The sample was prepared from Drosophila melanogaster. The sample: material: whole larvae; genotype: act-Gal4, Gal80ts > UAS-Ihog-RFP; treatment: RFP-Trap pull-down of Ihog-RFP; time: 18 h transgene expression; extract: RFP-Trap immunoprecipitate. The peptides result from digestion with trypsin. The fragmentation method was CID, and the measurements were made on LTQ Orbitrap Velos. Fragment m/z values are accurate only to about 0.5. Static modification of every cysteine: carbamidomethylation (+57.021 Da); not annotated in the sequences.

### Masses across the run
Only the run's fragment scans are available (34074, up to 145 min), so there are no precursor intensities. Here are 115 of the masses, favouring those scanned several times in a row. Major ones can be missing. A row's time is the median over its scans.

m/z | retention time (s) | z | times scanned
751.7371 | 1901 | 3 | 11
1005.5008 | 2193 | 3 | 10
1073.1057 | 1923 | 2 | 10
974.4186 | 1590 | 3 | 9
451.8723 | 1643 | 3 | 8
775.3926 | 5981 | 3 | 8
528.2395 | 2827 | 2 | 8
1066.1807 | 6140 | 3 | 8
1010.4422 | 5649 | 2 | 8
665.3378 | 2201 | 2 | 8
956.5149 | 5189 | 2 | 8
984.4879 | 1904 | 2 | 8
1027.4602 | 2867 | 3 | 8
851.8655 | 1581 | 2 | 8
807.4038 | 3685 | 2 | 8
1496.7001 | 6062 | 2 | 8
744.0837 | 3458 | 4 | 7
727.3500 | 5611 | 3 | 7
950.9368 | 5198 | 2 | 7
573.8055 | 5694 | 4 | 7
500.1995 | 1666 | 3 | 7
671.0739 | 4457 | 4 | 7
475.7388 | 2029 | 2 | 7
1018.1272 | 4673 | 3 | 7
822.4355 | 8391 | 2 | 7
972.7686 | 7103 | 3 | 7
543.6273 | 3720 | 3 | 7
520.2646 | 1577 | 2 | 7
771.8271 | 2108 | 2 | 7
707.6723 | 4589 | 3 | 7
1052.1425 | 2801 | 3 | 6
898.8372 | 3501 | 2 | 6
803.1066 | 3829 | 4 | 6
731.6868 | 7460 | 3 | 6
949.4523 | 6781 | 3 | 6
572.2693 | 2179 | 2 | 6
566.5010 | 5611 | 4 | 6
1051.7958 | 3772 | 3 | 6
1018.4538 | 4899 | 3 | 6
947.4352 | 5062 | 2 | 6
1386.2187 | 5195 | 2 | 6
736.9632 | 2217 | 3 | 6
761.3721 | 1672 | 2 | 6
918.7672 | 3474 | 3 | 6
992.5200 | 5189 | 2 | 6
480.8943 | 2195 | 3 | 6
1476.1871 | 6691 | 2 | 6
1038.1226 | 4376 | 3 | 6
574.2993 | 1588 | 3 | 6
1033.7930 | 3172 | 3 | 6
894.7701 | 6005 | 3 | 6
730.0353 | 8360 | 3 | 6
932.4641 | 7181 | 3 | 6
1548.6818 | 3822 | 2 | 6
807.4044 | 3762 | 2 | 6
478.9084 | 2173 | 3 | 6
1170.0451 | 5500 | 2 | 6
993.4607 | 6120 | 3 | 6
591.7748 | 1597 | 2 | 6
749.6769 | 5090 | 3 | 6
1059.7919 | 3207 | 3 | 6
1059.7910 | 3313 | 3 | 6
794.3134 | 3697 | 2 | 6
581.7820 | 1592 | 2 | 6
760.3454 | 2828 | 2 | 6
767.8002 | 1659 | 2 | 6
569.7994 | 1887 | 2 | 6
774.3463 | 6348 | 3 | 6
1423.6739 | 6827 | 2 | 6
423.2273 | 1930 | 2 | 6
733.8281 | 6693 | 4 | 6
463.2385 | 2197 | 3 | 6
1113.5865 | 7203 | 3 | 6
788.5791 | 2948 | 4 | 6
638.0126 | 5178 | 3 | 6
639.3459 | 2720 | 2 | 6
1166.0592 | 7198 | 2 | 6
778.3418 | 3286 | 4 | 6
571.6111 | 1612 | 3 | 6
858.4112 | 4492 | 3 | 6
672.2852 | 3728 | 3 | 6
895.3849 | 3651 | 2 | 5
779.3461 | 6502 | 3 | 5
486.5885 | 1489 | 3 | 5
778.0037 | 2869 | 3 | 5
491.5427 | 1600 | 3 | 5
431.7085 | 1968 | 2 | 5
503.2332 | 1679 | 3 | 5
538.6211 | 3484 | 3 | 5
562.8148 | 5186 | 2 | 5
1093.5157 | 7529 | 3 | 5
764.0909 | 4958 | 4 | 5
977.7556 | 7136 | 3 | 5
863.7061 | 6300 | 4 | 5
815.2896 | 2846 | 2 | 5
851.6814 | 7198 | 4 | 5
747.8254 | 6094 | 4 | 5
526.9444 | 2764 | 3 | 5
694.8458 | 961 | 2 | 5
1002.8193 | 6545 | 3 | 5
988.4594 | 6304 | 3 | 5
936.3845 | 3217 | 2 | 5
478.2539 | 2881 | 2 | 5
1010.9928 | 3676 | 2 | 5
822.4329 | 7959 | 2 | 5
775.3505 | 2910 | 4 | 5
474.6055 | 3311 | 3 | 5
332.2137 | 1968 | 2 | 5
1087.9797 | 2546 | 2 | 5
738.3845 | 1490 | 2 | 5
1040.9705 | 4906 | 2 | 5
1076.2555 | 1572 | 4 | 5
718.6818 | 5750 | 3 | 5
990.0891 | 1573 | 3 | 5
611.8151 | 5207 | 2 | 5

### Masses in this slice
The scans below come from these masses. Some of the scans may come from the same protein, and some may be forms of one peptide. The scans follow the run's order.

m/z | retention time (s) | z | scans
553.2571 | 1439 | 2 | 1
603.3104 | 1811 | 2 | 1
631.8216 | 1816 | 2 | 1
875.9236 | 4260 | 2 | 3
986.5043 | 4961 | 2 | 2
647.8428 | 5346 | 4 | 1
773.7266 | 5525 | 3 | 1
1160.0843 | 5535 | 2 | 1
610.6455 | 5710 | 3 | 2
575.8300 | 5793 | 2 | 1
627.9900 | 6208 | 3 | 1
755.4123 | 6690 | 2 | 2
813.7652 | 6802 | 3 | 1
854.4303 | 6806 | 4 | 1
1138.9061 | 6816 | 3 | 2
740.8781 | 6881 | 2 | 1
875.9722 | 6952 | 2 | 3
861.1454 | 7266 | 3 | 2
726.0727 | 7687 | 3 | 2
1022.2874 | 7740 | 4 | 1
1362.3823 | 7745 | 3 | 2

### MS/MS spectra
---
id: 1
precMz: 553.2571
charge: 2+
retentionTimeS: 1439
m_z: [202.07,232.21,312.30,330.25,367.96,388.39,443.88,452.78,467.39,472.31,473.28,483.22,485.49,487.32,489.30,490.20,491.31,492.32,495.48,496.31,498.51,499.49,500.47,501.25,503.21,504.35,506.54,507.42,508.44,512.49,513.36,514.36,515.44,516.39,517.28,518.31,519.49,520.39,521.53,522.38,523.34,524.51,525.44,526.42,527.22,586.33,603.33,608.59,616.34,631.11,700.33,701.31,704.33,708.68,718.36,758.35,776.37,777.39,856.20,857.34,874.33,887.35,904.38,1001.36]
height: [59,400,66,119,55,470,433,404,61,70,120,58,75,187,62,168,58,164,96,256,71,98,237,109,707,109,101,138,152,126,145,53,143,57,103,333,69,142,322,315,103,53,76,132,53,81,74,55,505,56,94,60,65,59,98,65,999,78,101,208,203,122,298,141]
Matched peaks: 232.21 y(2) +GR | 503.21 y(5) +DGV | 616.34 y(6) +L | 776.37 y(7) +C | 904.38 y(8) +Q | 452.78 y(8)^2+ | 496.31 y(9)^2+ +S | 202.07 b(2) +NS | 330.25 b(3) +Q | 490.20 b(4) +C | 603.33 b(5) +L | 718.36 b(6) +D | 874.33 b(8) +GV | 443.88 y(8)-H2O^2+ | 473.28 b(4)-NH3 | 700.33 b(6)-H2O | 857.34 b(8)-NH3 | 388.39 y(4) or y(7)^2+ | 491.31 b(4) M+1 | 504.35 y(5) M+1 | 777.39 y(7) M+1
Leading candidate: NSQCLDGVGR - firm
From: Serine protease 7 (Sp7, Q9V3Z2)

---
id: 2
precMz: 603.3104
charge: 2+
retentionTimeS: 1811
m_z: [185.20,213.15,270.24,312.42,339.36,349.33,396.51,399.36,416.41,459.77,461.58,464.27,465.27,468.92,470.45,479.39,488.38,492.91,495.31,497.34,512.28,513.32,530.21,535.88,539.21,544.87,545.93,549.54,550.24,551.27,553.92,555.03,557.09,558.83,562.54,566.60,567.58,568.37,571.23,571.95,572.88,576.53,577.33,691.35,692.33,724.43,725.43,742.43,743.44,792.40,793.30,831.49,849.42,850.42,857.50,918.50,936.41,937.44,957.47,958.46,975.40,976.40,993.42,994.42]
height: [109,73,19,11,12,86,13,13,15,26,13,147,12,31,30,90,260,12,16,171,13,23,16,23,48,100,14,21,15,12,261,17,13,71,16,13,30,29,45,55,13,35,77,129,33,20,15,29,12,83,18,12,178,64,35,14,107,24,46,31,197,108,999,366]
Matched peaks: 349.33 y(3) +SSR | 464.27 y(4) +D | 577.33 y(5) +L | 691.35 y(6) +N | 792.40 y(7) +T | 849.42 y(8) +G | 936.41 y(9) +S | 468.92 y(9)^2+ | 993.42 y(10) +G | 553.92 y(11)^2+ +I | 213.15 b(2) +VI | 742.43 b(8) | 857.50 b(9) +D | 459.77 y(9)-H2O^2+ | 975.40 y(10)-H2O | 488.38 y(10)-H2O^2+ | 544.87 y(11)-H2O^2+ | 185.20 a(2) | 497.34 y(10)^2+ or b(6)-H2O | 465.27 y(4) M+1 | 692.33 y(6) M+1 | 743.44 b(8) M+1 | 793.30 y(7) M+1 | 850.42 y(8) M+1 | 937.44 y(9) M+1 | 994.42 y(10) M+1
Leading candidate: VIGSGTNLDSSR - firm
From: L-lactate dehydrogenase (Ldh, Q95028)

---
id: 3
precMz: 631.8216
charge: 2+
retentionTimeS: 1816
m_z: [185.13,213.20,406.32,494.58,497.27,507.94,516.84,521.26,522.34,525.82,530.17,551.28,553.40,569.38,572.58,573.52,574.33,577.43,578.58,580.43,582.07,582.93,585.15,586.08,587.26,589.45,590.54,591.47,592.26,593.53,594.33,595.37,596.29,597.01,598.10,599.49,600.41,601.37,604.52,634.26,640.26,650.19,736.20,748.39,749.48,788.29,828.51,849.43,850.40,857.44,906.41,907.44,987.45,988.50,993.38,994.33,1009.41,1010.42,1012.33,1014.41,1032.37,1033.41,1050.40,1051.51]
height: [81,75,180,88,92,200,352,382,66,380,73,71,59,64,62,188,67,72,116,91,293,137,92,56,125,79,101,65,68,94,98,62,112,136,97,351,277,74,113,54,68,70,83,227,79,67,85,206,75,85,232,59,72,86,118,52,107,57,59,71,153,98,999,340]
Matched peaks: no ion series assigned
Leading candidate: unidentified

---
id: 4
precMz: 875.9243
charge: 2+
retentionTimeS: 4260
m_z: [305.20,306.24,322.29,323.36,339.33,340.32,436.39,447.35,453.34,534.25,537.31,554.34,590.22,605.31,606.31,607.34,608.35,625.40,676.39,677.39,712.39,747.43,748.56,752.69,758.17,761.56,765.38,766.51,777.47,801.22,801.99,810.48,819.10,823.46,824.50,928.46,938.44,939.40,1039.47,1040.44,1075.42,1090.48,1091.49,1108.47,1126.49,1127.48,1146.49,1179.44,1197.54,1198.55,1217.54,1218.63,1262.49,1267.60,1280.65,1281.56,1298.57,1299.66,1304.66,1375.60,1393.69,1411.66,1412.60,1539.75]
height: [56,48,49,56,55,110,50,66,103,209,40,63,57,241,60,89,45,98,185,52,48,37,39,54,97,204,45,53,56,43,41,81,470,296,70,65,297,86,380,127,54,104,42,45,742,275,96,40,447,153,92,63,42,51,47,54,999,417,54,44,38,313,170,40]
Matched peaks: 447.35 y(4) | 534.25 y(5) +S | 605.31 y(6) +A | 676.39 y(7) +A | 823.46 y(8) +F | 938.44 y(9) +D | 1039.47 y(10) +T | 1126.49 y(11) +S | 1197.54 y(12) +A | 1298.57 y(13) +T | 1411.66 y(14) +I | 1539.75 y(15) +Q | 819.10 y(16)^2+ +P | 340.32 b(3) +NPQ | 453.34 b(4) +I | 554.34 b(5) +T | 625.40 b(6) +A | 712.39 b(7) +S | 928.46 b(9) +TD | 1075.42 b(10) +F | 1146.49 b(11) +A | 1217.54 b(12) +A | 1304.66 b(13) +S | 1375.60 b(14) +A | 1108.47 y(11)-H2O | 1179.44 y(12)-H2O | 590.22 y(12)-H2O^2+ | 1280.65 y(13)-H2O | 1281.56 y(13)-NH3 | 1393.69 y(14)-H2O | 761.56 y(15)-H2O^2+ | 322.29 b(3)-H2O | 537.31 b(5)-NH3 | 607.34 b(6)-H2O | 606.31 y(6) M+1 | 677.39 y(7) M+1 | 824.50 y(8) M+1 | 939.40 y(9) M+1 | 1040.44 y(10) M+1 | 1127.48 y(11) M+1 | 1198.55 y(12) M+1 | 1218.63 b(12) M+1 | 1299.66 y(13) M+1 | 1412.60 y(14) M+1
Leading candidate: NPQITASTDFAASANSR - firm
From: L-lactate dehydrogenase (Ldh, Q95028)

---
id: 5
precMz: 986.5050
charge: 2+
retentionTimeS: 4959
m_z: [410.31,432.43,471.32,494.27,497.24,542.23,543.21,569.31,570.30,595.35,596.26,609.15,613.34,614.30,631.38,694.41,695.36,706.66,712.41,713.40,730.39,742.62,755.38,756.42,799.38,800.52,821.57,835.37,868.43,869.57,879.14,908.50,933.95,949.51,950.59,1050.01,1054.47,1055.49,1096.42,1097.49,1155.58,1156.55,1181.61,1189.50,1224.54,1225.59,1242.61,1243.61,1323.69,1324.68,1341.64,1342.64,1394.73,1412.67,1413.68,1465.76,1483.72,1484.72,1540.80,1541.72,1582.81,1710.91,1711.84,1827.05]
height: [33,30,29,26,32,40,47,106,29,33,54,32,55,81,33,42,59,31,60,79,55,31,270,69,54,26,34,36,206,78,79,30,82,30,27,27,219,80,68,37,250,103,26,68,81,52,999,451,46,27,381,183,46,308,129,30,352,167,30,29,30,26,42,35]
Matched peaks: 569.31 y(5) | 755.38 y(7) +GE | 868.43 y(8) +L | 1054.47 y(10) +SV | 1155.58 y(11) +T | 1242.61 y(12) +S | 1341.64 y(13) +V | 1412.67 y(14) +A | 1483.72 y(15) +A | 742.62 y(15)^2+ | 1582.81 y(16) +V | 835.37 y(17)^2+ +S | 879.14 y(18)^2+ +S | 631.38 b(7) | 730.39 b(8) +V | 1540.80 b(16) | 1710.91 b(18) +GI | 949.51 y(9)-H2O | 1224.54 y(12)-H2O | 1323.69 y(13)-H2O | 1394.73 y(14)-H2O | 1465.76 y(15)-H2O | 471.32 b(5)-H2O | 542.23 b(6)-H2O | 543.21 b(6)-NH3 | 613.34 b(7)-H2O | 614.30 b(7)-NH3 | 712.41 b(8)-H2O | 713.40 b(8)-NH3 | 799.38 b(9)-H2O | 570.30 y(5) M+1 | 756.42 y(7) M+1 | 800.52 b(9)-H2O M+1 | 869.57 y(8) M+1 | 1055.49 y(10) M+1 | 1156.55 y(11) M+1 | 1243.61 y(12) M+1 | 1342.64 y(13) M+1 | 1413.68 y(14) M+1 | 1484.72 y(15) M+1 | 1541.72 b(16) M+1
Leading candidate: NTSSVAAVSTSVLGEHGIDK - firm
From: L-lactate dehydrogenase (Ldh, Q95028)

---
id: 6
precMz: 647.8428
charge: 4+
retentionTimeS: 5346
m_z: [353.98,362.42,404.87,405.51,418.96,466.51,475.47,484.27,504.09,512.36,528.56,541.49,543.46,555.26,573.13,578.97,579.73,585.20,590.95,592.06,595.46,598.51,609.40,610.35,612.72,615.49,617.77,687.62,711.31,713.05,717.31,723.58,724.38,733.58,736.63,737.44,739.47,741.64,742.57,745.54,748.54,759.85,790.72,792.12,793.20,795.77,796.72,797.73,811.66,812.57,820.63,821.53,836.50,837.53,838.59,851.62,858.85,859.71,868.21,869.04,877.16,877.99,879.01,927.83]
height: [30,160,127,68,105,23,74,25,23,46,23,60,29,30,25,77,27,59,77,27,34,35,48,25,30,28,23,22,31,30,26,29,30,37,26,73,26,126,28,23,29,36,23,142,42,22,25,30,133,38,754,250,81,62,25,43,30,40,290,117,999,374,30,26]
Matched peaks: 741.64 y(12)^2+ | 792.12 y(13)^2+ +T | 820.63 y(14)^2+ +G | 877.16 y(15)^2+ +L | 512.36 b(4) | 362.42 b(6)^2+ +NP | 836.50 b(7) +I | 418.96 b(7)^2+ | 811.66 y(14)-H2O^2+ | 868.21 y(15)-H2O^2+
Leading candidate: LRELNPILGTGEDPEKWNELHK - good
From: L-lactate dehydrogenase (Ldh, Q95028)

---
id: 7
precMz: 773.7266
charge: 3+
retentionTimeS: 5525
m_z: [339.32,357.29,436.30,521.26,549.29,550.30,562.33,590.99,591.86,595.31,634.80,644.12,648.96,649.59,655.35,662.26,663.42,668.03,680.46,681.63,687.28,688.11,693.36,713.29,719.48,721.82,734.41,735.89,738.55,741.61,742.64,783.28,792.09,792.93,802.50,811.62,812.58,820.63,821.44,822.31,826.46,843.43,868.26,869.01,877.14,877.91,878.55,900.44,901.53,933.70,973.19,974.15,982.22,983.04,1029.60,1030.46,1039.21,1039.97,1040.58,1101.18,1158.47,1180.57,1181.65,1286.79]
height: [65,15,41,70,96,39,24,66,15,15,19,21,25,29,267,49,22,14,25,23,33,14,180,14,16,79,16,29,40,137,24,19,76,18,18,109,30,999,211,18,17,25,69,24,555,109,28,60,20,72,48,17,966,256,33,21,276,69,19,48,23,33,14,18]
Relative to scan 6, the neutral mass is about 269.18 Da lighter. The peaks in common include scan 6's y(12)^2+, y(13)^2+, y(14)^2+ and y(15)^2+.
Matched peaks: 1180.57 y(9) | 590.99 y(9)^2+ | 741.61 y(12)^2+ +GED | 792.09 y(13)^2+ +T | 820.63 y(14)^2+ +G | 877.14 y(15)^2+ +L | 933.70 y(16)^2+ +I | 982.22 y(17)^2+ +P | 655.35 y(17)^3+ | 1039.21 y(18)^2+ +N | 693.36 y(18)^3+ | 680.46 b(6) | 811.62 y(14)-H2O^2+ | 339.32 b(3)-H2O | 436.30 b(4)-H2O | 549.29 b(5)-H2O | 878.55 b(9)-NH3 | 1181.65 y(9) M+1
Leading candidate: ELNPILGTGEDPEKWNELHK - firm
From: L-lactate dehydrogenase (Ldh, Q95028)

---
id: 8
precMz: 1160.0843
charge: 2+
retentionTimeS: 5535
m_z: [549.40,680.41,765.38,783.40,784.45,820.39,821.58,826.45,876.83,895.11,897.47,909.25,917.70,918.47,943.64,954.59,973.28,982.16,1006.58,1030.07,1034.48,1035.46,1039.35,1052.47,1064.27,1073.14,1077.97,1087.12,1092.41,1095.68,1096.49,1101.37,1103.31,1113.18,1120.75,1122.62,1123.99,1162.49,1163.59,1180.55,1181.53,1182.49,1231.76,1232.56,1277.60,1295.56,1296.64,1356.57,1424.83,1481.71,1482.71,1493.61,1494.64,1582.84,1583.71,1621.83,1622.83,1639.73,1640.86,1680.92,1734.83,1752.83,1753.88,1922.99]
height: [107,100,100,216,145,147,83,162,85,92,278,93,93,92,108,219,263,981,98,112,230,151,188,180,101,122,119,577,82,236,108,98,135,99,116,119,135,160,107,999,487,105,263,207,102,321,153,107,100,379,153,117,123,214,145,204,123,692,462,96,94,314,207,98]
Same neutral mass as scan 7, in a different charge state and at about the same time. The peaks in common include scan 7's b(6), y(9), y(15)^2+ and y(17)^2+.
Matched peaks: 826.45 y(6) | 954.59 y(7) +K | 1180.55 y(9) +PE | 1295.56 y(10) +D | 1481.71 y(12) +GE | 1582.84 y(13) +T | 1639.73 y(14) +G | 1752.83 y(15) +L | 876.83 y(15)^2+ | 982.16 y(17)^2+ +PI | 1095.68 y(19)^2+ +LN | 680.41 b(6) | 1493.61 b(14) | 897.47 b(16)^2+ +WN | 1922.99 b(17) +E | 1087.12 b(19)^2+ +LH | 1277.60 y(10)-H2O | 1734.83 y(15)-H2O | 1006.58 b(10)-H2O | 1122.62 b(11)-NH3 | 820.39 b(8)-H2O or y(14)^2+ | 1181.53 y(9) M+1 | 1296.64 y(10) M+1 | 1482.71 y(12) M+1 | 1494.64 b(14) M+1 | 1583.71 y(13) M+1 | 1640.86 y(14) M+1 | 1753.88 y(15) M+1
Leading candidate: ELNPILGTGEDPEKWNELHK - firm
From: L-lactate dehydrogenase (Ldh, Q95028)

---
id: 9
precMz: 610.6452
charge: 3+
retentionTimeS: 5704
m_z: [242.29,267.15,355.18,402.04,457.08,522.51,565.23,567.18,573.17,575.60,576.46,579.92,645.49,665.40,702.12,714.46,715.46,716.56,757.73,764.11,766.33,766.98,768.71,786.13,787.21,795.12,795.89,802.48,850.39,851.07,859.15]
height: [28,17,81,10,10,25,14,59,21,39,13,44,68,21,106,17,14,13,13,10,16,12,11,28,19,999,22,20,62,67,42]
Matched peaks: 665.40 y(6) | 522.51 y(9)^2+ +LQH | 579.92 y(10)^2+ +D | 645.49 y(11)^2+ +M | 702.12 y(12)^2+ +L | 795.12 y(14)^2+ +GE | 859.15 y(15)^2+ +Q | 573.17 y(15)^3+
Leading candidate: LQGELMDLQHGSNFLK - firm
From: L-lactate dehydrogenase (Ldh, Q95028)

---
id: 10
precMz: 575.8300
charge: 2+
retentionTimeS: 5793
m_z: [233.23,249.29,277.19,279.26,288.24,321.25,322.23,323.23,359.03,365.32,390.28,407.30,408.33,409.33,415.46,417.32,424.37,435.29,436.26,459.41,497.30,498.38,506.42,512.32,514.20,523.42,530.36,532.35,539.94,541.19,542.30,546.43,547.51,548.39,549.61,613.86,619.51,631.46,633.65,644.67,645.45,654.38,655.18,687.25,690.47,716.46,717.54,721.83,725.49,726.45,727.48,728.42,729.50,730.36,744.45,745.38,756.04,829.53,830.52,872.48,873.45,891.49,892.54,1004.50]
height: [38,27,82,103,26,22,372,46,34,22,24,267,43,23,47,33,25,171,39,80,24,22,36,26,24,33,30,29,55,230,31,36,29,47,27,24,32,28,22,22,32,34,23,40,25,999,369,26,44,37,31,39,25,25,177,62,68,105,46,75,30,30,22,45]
Matched peaks: 279.26 y(2) +PY | 407.30 y(3) +K | 506.42 y(4) +V | 619.51 y(5) +L | 716.46 y(6) +P | 829.53 y(7) +L | 322.23 b(3) +TGY | 435.29 b(4) +L | 532.35 b(5) +P | 645.45 b(6) +L | 744.45 b(7) +V | 872.48 b(8) +K | 390.28 y(3)-NH3 | 417.32 b(4)-H2O | 408.33 y(3) M+1 | 436.26 b(4) M+1 | 717.54 y(6) M+1 | 745.38 b(7) M+1 | 830.52 y(7) M+1 | 873.45 b(8) M+1
Leading candidate: TGYLPLVKPY - firm
From: Clathrin heavy chain (Chc, P29742)

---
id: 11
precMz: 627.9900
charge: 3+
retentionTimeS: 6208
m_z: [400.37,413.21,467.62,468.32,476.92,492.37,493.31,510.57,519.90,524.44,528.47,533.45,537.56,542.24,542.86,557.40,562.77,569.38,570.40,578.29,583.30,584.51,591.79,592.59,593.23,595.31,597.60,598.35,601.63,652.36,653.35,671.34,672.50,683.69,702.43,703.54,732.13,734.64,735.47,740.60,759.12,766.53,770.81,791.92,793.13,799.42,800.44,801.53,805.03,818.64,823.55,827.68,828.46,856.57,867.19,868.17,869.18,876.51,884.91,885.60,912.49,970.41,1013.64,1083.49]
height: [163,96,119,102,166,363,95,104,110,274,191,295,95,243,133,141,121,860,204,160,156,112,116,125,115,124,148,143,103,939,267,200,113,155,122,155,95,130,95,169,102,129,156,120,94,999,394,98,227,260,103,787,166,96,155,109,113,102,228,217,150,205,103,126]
Matched peaks: 492.37 y(4) | 652.36 y(5) +C | 799.42 y(6) +F | 400.37 y(6)^2+ | 912.49 y(7) +L | 791.92 y(13)^2+ | 827.68 y(14)^2+ +A | 884.91 y(15)^2+ +D | 671.34 b(6) | 970.41 b(9) +PTT | 1083.49 b(10) +L | 805.03 b(14)^2+ | 542.24 b(5) or b(10)^2+ | 493.31 y(4) M+1 | 672.50 b(6) M+1 | 800.44 y(6) M+1
Leading candidate: IDANKEPTTLFCFAVR - firm
From: Clathrin heavy chain (Chc, P29742)

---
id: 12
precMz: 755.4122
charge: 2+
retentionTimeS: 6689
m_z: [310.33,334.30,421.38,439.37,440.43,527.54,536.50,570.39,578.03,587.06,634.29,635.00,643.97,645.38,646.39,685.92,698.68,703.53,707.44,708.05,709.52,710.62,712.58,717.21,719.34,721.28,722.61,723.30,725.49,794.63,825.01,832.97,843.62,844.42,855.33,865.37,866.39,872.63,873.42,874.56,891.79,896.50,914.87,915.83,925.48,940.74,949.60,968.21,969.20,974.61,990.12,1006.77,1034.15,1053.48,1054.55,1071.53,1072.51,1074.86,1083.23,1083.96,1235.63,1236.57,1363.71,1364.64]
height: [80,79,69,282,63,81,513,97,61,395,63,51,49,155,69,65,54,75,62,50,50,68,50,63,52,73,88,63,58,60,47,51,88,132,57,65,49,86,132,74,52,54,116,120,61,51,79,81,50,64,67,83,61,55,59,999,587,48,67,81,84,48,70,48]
Matched peaks: 645.38 y(5) | 873.42 y(7) +EV | 974.61 y(8) +T | 1071.53 y(9) +P | 587.06 y(10)^2+ +T | 439.37 b(4) | 865.37 b(8) | 1235.63 b(11) +EQL | 1363.71 b(12) +Q | 1053.48 y(9)-H2O | 1054.55 y(9)-NH3 | 527.54 y(9)-H2O^2+ | 421.38 b(4)-H2O | 310.33 a(3) | 536.50 y(9)^2+ or b(5) | 440.43 b(4) M+1 | 646.39 y(5) M+1 | 874.56 y(7) M+1 | 1072.51 y(9) M+1 | 1236.57 b(11) M+1 | 1364.64 b(12) M+1
Leading candidate: [Gln->pyro-Glu]-QILTPTEVEQLQK - firm
From: L-lactate dehydrogenase (Ldh, Q95028)

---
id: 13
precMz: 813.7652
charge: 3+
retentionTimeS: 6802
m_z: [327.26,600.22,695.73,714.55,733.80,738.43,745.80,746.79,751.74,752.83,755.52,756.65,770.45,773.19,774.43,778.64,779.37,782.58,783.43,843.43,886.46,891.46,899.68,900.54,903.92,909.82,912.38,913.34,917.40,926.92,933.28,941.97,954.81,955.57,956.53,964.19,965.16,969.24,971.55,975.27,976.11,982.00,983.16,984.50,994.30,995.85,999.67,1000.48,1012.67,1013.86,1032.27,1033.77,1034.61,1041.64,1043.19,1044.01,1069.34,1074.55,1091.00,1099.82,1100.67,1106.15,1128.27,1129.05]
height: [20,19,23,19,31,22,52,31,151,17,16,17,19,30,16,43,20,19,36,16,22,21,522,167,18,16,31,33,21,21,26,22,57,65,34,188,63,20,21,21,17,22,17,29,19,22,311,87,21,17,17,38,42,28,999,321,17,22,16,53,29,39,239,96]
Matched peaks: 899.68 y(16)^2+ | 964.19 y(17)^2+ +E | 999.67 y(18)^2+ +A | 1043.19 y(19)^2+ +S | 1099.82 y(20)^2+ +I | 1128.27 y(21)^2+ +G
Leading candidate: ALGISAEPQSESSLLLEHVSFPK - firm
From: cGMP-dependent protein kinase, isozyme 2 forms cD4/T1/T3A/T3B (for, Q03043)

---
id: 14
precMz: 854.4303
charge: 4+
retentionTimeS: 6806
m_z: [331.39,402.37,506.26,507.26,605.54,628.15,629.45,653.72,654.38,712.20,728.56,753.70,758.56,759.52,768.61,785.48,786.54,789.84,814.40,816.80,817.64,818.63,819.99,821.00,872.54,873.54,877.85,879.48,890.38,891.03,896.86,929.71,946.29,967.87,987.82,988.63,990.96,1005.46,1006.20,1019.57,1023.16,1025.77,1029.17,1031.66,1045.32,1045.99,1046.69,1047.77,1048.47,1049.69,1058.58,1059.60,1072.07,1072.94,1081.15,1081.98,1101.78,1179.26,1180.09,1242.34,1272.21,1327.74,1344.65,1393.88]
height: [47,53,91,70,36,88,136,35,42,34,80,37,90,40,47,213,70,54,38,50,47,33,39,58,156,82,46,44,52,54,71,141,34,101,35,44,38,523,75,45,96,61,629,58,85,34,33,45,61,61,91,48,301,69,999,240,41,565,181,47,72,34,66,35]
Matched peaks: 331.39 y(3) +GVR | 402.37 y(4) +A | 629.45 y(6) +NI | 728.56 y(7) +V | 785.48 y(8) +G | 872.54 y(9) +S | 1058.58 y(10) +W | 628.15 y(12)^2+ +PV | 1031.66 b(20)^2+ | 1081.15 b(21)^2+ +V | 1179.26 b(23)^2+ +PV | 1272.21 b(24)^2+ +W | 1393.88 b(27)^2+ +SGV | 929.71 b(27)^3+ | 967.87 b(28)^3+ +N | 1005.46 b(29)^3+ +I | 1029.17 b(30)^3+ +A | 1072.07 b(21)-H2O^2+ | 873.54 y(9) M+1
Leading candidate: LGVAPTSCHGWIIGEHGDSSVPVWSGVNIAGVR - firm
From: L-lactate dehydrogenase (Ldh, Q95028)

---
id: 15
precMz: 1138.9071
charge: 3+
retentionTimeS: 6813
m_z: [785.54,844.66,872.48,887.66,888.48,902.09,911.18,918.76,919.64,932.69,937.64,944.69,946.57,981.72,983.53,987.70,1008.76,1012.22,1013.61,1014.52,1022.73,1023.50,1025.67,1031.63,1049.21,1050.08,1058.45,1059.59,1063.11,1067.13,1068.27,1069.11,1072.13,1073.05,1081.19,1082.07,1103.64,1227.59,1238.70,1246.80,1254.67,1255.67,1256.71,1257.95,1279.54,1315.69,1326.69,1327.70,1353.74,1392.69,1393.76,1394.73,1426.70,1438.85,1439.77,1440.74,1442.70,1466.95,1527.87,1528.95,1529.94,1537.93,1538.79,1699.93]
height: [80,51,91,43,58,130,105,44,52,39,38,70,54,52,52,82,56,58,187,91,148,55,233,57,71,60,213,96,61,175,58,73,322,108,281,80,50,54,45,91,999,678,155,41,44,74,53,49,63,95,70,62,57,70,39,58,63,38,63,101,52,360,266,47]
The same neutral mass as scan 14, at another charge and at about the same time. The peaks in common include scan 14's b(20)^2+, y(8), y(9) and y(10).
Matched peaks: 785.54 y(8) | 872.48 y(9) +S | 1058.45 y(10) +W | 1254.67 y(12) +PV | 1353.74 y(13) +V | 1440.74 y(14) +S | 1527.87 y(15) +S | 1699.93 y(17) +GD | 983.53 y(19)^2+ +EH | 1012.22 y(20)^2+ +G | 1246.80 y(24)^2+ | 1438.85 y(27)^2+ +SCH | 1537.93 y(29)^2+ +PT | 1025.67 y(29)^3+ | 1279.54 b(12) | 1392.69 b(13) +I | 1031.63 b(20)^2+ | 1528.95 y(29)-H2O^2+ | 1072.13 b(21)-H2O^2+ | 1081.19 b(21)^2+ or b(32)^3+ | 1059.59 y(10) M+1 | 1255.67 y(12) M+1
Leading candidate: LGVAPTSCHGWIIGEHGDSSVPVWSGVNIAGVR - firm
From: L-lactate dehydrogenase (Ldh, Q95028)

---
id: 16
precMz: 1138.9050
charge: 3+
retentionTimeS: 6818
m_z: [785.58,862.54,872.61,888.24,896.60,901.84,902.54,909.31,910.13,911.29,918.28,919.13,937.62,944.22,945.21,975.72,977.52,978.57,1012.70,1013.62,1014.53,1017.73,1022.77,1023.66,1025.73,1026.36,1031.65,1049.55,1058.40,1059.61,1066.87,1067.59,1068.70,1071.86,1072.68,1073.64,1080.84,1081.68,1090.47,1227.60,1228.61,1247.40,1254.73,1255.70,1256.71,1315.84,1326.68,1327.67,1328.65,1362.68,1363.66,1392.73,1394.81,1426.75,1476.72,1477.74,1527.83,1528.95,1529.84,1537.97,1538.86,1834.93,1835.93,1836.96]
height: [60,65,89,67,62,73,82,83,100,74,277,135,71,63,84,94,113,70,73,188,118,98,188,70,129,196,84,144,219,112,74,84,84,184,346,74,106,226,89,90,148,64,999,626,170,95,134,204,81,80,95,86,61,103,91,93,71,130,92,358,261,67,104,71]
The same neutral mass as scan 14, in a different charge state and at about the same time. Recurring here: that scan's b(20)^2+, y(8), y(9) and y(10).
Matched peaks: 785.58 y(8) | 872.61 y(9) +S | 1058.40 y(10) +W | 1254.73 y(12) +PV | 1527.83 y(15) +SSV | 1537.97 y(29)^2+ | 1025.73 y(29)^3+ | 1049.55 y(30)^3+ +A | 1392.73 b(13) | 1031.65 b(20)^2+ | 1315.84 b(25)^2+ | 896.60 b(26)^3+ +G | 910.13 y(18)-H2O^2+ | 1528.95 y(29)-H2O^2+ | 1080.84 b(21)^2+ or b(32)^3+ | 1255.70 y(12) M+1
Leading candidate: LGVAPTSCHGWIIGEHGDSSVPVWSGVNIAGVR - good
From: L-lactate dehydrogenase (Ldh, Q95028)

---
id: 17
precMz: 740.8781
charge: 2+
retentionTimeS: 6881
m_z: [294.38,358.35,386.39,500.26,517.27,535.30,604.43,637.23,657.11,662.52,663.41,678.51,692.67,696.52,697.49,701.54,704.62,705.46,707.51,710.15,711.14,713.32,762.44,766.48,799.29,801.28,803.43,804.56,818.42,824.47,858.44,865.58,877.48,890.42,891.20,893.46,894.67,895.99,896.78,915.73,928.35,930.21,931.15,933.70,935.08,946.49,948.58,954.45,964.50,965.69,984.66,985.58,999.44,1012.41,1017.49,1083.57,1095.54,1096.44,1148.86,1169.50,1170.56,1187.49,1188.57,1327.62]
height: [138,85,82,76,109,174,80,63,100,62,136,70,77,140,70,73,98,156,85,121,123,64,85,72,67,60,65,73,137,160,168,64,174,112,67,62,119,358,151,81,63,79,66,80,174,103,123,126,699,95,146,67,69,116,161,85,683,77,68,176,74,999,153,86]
Matched peaks: 535.30 y(5) | 663.41 y(6) +Q | 762.44 y(7) +V | 877.48 y(8) +D | 964.50 y(9) +S | 1095.54 y(10) +M | 517.27 b(5) | 818.42 b(8) +SDV | 946.49 b(9) +Q | 1017.49 b(10) +A | 1187.49 b(12) +GL | 500.26 b(5)-NH3 | 801.28 b(8)-NH3 | 928.35 b(9)-H2O | 999.44 b(10)-H2O | 1169.50 b(12)-H2O | 965.69 y(9) M+1 | 1096.44 y(10) M+1 | 1188.57 b(12) M+1
Leading candidate: SANIMSDVQAGLKF - firm
From: L-lactate dehydrogenase (Ldh, Q95028)

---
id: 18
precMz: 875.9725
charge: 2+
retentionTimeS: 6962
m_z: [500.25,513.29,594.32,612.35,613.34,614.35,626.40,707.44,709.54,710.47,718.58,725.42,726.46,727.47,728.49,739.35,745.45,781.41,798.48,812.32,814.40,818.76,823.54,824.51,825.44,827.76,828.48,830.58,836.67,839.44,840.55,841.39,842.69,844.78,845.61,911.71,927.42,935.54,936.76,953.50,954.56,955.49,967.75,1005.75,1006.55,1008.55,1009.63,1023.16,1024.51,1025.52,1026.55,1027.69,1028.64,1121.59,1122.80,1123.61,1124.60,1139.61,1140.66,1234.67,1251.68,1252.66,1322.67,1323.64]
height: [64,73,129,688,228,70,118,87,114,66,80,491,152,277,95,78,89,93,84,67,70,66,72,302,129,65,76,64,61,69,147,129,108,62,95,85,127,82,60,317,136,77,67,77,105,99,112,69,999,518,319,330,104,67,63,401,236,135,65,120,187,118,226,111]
Matched peaks: 612.35 y(6) | 725.42 y(7) +L | 824.51 y(8) +V | 953.50 y(9) +E | 1024.51 y(10) +A | 1123.61 y(11) +V | 1251.68 y(12) +Q | 626.40 y(12)^2+ | 1322.67 y(13) +A | 718.58 y(14)^2+ +L | 500.25 b(5) | 727.47 b(7) +QV | 798.48 b(8) +A | 927.42 b(9) +E | 1139.61 b(11) +VL | 594.32 y(6)-H2O | 707.44 y(7)-H2O | 935.54 y(9)-H2O | 1006.55 y(10)-H2O | 1234.67 y(12)-NH3 | 781.41 b(8)-NH3 | 1008.55 b(10)-H2O | 1121.59 b(11)-H2O | 709.54 y(14)-H2O^2+ or b(7)-H2O | 613.34 y(6) M+1 | 726.46 y(7) M+1 | 728.49 b(7) M+1 | 825.44 y(8) M+1 | 954.56 y(9) M+1 | 1025.52 y(10) M+1 | 1124.60 y(11) M+1 | 1140.66 b(11) M+1 | 1252.66 y(12) M+1
Leading candidate: DSLLAQVAEVLPSSGHK - firm
From: L-lactate dehydrogenase (Ldh, Q95028)

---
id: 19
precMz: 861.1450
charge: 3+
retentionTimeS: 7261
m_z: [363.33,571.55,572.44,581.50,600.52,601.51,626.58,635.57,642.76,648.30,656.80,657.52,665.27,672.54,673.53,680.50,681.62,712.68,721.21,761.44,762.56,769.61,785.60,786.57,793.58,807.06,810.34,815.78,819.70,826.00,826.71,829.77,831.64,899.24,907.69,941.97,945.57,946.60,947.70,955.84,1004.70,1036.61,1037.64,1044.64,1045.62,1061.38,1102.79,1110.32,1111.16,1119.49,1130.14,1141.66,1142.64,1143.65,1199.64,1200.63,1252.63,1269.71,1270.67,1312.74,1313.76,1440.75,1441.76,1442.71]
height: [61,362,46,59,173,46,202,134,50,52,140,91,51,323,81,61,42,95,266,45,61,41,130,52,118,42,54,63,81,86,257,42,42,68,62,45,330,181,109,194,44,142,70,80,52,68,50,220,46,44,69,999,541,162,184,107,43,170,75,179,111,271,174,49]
Matched peaks: 363.33 y(3) +STR | 672.54 y(6) +PLV | 785.60 y(7) +L | 945.57 y(8) +C | 1044.64 y(9) +V | 1141.66 y(10) +P | 571.55 y(10)^2+ | 1269.71 y(11) +Q | 635.57 y(11)^2+ | 581.50 b(5) | 680.50 b(6) +V | 793.58 b(7) +L | 907.69 b(8) +N | 1036.61 b(9) +E | 1199.64 b(10) +Y | 600.52 b(10)^2+ | 1312.74 b(11) +I | 656.80 b(11)^2+ | 1440.75 b(12) +Q | 721.21 b(12)^2+ | 769.61 b(13)^2+ +P | 899.24 b(15)^2+ +VC | 955.84 b(16)^2+ +L | 1110.32 b(19)^2+ +PLV | 626.58 y(11)-H2O^2+ | 673.53 y(6) M+1 | 786.57 y(7) M+1 | 946.60 y(8) M+1 | 1037.64 b(9) M+1 | 1045.62 y(9) M+1 | 1142.64 y(10) M+1 | 1200.63 b(10) M+1 | 1270.67 y(11) M+1 | 1313.76 b(11) M+1 | 1441.76 b(12) M+1
Leading candidate: LDRPVVLNEYIQPVCLPLVSTR - firm
From: Serine protease 7 (Sp7, Q9V3Z2)

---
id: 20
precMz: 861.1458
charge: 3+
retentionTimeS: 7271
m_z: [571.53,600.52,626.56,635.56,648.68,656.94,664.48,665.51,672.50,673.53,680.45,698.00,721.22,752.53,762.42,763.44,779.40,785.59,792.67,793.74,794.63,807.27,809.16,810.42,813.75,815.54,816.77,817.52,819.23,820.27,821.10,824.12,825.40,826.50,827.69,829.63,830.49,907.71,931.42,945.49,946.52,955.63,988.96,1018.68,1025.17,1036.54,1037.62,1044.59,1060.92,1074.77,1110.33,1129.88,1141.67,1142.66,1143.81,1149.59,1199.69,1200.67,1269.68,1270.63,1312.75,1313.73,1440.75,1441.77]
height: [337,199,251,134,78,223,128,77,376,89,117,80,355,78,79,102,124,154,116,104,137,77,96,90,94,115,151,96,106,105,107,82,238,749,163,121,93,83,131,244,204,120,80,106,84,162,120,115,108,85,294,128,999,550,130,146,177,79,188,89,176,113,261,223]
The same precursor as scan 19 and at about the same time. The peaks in common include scan 19's y(6), y(7), y(8), y(9), y(10), y(10)^2+, y(11) and y(11)^2+.
Matched peaks: 672.50 y(6) | 785.59 y(7) +L | 945.49 y(8) +C | 1044.59 y(9) +V | 1141.67 y(10) +P | 571.53 y(10)^2+ | 1269.68 y(11) +Q | 635.56 y(11)^2+ | 680.45 b(6) | 1036.54 b(9) +LNE | 1199.69 b(10) +Y | 600.52 b(10)^2+ | 1312.75 b(11) +I | 656.94 b(11)^2+ | 1440.75 b(12) +Q | 721.22 b(12)^2+ | 819.23 b(14)^2+ +PV | 955.63 b(16)^2+ +CL | 1060.92 b(18)^2+ +PL | 1110.33 b(19)^2+ +V | 673.53 y(6) M+1 | 1037.62 b(9) M+1 | 1142.66 y(10) M+1 | 1200.67 b(10) M+1 | 1270.63 y(11) M+1 | 1313.73 b(11) M+1 | 1441.77 b(12) M+1
Leading candidate: LDRPVVLNEYIQPVCLPLVSTR - firm
From: Serine protease 7 (Sp7, Q9V3Z2)

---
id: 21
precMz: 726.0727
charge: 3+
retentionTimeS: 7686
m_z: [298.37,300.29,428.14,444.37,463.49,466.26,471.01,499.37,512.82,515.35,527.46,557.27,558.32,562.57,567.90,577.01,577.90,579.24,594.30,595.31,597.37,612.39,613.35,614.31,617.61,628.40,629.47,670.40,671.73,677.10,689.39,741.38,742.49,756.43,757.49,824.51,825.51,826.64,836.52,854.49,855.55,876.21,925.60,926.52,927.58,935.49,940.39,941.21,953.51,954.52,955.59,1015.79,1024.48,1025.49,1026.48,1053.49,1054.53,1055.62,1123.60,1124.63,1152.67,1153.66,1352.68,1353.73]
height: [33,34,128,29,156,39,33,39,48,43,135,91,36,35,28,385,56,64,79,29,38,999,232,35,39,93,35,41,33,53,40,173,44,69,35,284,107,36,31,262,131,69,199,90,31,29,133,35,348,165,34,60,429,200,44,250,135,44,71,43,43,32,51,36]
Compared with scan 18, the neutral mass is about 425.27 Da heavier. Recurring here: scan 18's y(8), y(9), y(10) and y(11). Shifted by that mass: scan 18's b(5) to 925.60 (b(9) here), b(7) to 1152.67 (b(11) here), b(9) to 1352.68 (b(13) here).
Matched peaks: 428.14 y(4) | 515.35 y(5) +S | 824.51 y(8) +VLP | 953.51 y(9) +E | 1024.48 y(10) +A | 512.82 y(10)^2+ | 1123.60 y(11) +V | 562.57 y(11)^2+ | 876.21 y(17)^2+ | 940.39 y(18)^2+ +K | 628.40 b(6) | 741.38 b(7) +L | 854.49 b(8) +L | 925.60 b(9) +A | 463.49 b(9)^2+ | 1053.49 b(10) +Q | 527.46 b(10)^2+ | 1152.67 b(11) +V | 577.01 b(11)^2+ | 1352.68 b(13) +AE | 677.10 b(13)^2+ | 1015.79 b(20)^2+ | 594.30 y(6)-H2O | 935.49 y(9)-H2O | 836.52 b(8)-H2O | 612.39 y(6) or b(12)^2+ | 629.47 b(6) M+1 | 742.49 b(7) M+1 | 825.51 y(8) M+1 | 855.55 b(8) M+1 | 926.52 b(9) M+1 | 954.52 y(9) M+1 | 1025.49 y(10) M+1 | 1054.53 b(10) M+1 | 1124.63 y(11) M+1 | 1153.66 b(11) M+1 | 1353.73 b(13) M+1
Leading candidate: [Acetyl]-AAIKDSLLAQVAEVLPSSGHK - firm
From: L-lactate dehydrogenase (Ldh, Q95028)

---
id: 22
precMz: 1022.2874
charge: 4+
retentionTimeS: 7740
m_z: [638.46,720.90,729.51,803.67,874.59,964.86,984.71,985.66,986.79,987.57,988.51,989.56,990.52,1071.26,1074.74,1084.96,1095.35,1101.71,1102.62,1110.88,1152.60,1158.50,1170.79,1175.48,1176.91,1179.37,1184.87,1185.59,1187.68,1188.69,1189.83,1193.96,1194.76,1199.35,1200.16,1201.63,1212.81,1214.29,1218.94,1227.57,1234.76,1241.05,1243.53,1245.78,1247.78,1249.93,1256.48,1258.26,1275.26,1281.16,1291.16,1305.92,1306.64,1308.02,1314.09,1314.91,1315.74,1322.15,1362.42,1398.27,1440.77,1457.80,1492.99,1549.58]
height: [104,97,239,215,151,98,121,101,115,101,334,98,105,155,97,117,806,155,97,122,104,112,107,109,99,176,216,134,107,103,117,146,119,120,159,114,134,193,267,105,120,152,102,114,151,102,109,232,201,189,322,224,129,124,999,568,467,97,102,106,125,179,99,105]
Matched peaks: 803.67 y(8) | 874.59 y(9) +A | 988.51 y(10) +N | 1101.71 y(11) +L | 1457.80 y(14) +PCV | 729.51 y(14)^2+ | 1291.16 y(38)^3+ | 1258.26 b(25)^2+ | 1492.99 b(29)^2+ | 1549.58 b(30)^2+ +L | 1095.35 b(32)^3+ +NA | 1440.77 y(14)-NH3 | 1305.92 b(26)-H2O^2+ | 989.56 y(10) M+1 | 1102.62 y(11) M+1
Leading candidate: NTSSVAAVSTSVLGEHGIDKDVFLSLPCVLNANGVTSVVK isolated at M+1 - fair; else N[Deamidated]TSSVAAVSTSVLGEHGIDKDVFLSLPCVLNANGVTSVVK - speculative
Deamidation and a 13C precursor both add about 1 Da.
From: L-lactate dehydrogenase (Ldh, Q95028)

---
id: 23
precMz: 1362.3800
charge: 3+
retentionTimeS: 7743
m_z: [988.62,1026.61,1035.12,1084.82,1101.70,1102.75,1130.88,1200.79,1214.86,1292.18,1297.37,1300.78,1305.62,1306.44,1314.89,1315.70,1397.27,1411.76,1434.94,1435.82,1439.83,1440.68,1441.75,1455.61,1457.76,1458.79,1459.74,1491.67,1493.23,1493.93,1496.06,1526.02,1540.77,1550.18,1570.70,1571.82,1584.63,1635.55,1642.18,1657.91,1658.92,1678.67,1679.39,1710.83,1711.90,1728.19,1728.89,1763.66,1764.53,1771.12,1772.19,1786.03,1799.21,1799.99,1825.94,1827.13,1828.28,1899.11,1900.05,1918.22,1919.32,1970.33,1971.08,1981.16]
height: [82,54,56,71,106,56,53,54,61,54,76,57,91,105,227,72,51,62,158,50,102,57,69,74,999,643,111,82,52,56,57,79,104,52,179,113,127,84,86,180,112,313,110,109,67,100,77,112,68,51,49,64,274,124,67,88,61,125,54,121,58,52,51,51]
Matched peaks: 988.62 y(10) | 1101.70 y(11) +L | 1200.79 y(12) +V | 1457.76 y(14) +PC | 1570.70 y(15) +L | 1657.91 y(16) +S | 1771.12 y(17) +L | 1918.22 y(18) +F | 1130.88 y(21)^2+ +KDV | 1434.94 y(27)^2+ | 1491.67 y(28)^2+ +L | 1584.63 y(30)^2+ +SV | 1678.67 y(32)^2+ +ST | 1728.19 y(33)^2+ +V | 1763.66 y(34)^2+ +A | 1799.21 y(35)^2+ +A | 1710.83 b(18) | 1825.94 b(19) +D | 1035.12 b(21)^2+ +KD | 1214.86 b(24)^2+ +VFL | 1314.89 b(26)^2+ +SL | 1642.18 b(32)^2+ | 1439.83 y(14)-H2O | 1305.62 b(26)-H2O^2+ | 1540.77 b(16) or y(29)^2+ | 1102.75 y(11) M+1 | 1440.68 y(14)-H2O M+1 | 1458.79 y(14) M+1 | 1571.82 y(15) M+1 | 1658.92 y(16) M+1 | 1711.90 b(18) M+1 | 1772.19 y(17) M+1 | 1919.32 y(18) M+1
Leading candidate: NTSSVAAVSTSVLGEHGIDKDVFLSLPCVLNANGVTSVVK - firm
From: L-lactate dehydrogenase (Ldh, Q95028)

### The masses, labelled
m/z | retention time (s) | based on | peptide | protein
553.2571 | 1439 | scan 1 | NSQCLDGVGR | Sp7
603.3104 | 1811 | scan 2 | VIGSGTNLDSSR | Ldh
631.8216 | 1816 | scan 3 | unlabelled | -
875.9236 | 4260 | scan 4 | NPQITASTDFAASANSR | Ldh
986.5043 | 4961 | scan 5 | NTSSVAAVSTSVLGEHGIDK | Ldh
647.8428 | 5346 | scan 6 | LRELNPILGTGEDPEKWNELHK | Ldh
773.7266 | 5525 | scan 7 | ELNPILGTGEDPEKWNELHK | Ldh
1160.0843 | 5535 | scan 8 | ELNPILGTGEDPEKWNELHK | Ldh
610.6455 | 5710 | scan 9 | LQGELMDLQHGSNFLK | Ldh
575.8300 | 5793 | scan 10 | TGYLPLVKPY | Chc
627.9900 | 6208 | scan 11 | IDANKEPTTLFCFAVR | Chc
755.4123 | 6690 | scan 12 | [Gln->pyro-Glu]-QILTPTEVEQLQK | Ldh
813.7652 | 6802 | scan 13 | ALGISAEPQSESSLLLEHVSFPK | for
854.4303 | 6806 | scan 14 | LGVAPTSCHGWIIGEHGDSSVPVWSGVNIAGVR | Ldh
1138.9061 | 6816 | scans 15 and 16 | LGVAPTSCHGWIIGEHGDSSVPVWSGVNIAGVR | Ldh
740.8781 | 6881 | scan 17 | SANIMSDVQAGLKF | Ldh
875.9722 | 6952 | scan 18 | DSLLAQVAEVLPSSGHK | Ldh
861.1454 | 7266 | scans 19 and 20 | LDRPVVLNEYIQPVCLPLVSTR | Sp7
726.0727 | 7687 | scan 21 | [Acetyl]-AAIKDSLLAQVAEVLPSSGHK | Ldh
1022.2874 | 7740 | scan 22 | NTSSVAAVSTSVLGEHGIDKDVFLSLPCVLNANGVTSVVK isolated at M+1 (uncertain) | Ldh
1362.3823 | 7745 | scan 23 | NTSSVAAVSTSVLGEHGIDKDVFLSLPCVLNANGVTSVVK | Ldh

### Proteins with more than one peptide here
- Scans 1, 19 and 20: 2 peptides of Serine protease 7 (Sp7, Q9V3Z2). These scans cover residues 69-78 and 250-271 of its 391 residues.
- Scans 2, 4, 5, 6, 7, 8, 9, 12, 14, 15, 16, 17, 18, 21, 22 and 23: 12 peptides of L-lactate dehydrogenase (Ldh, Q95028). These scans cover residues 2-22, 58-90, 158-169, 178-232 and 266-332 of its 332 residues.
- Scans 10 and 11: 2 peptides of Clathrin heavy chain (Chc, P29742). These scans cover residues 206-221 and 1443-1452 of its 1678 residues.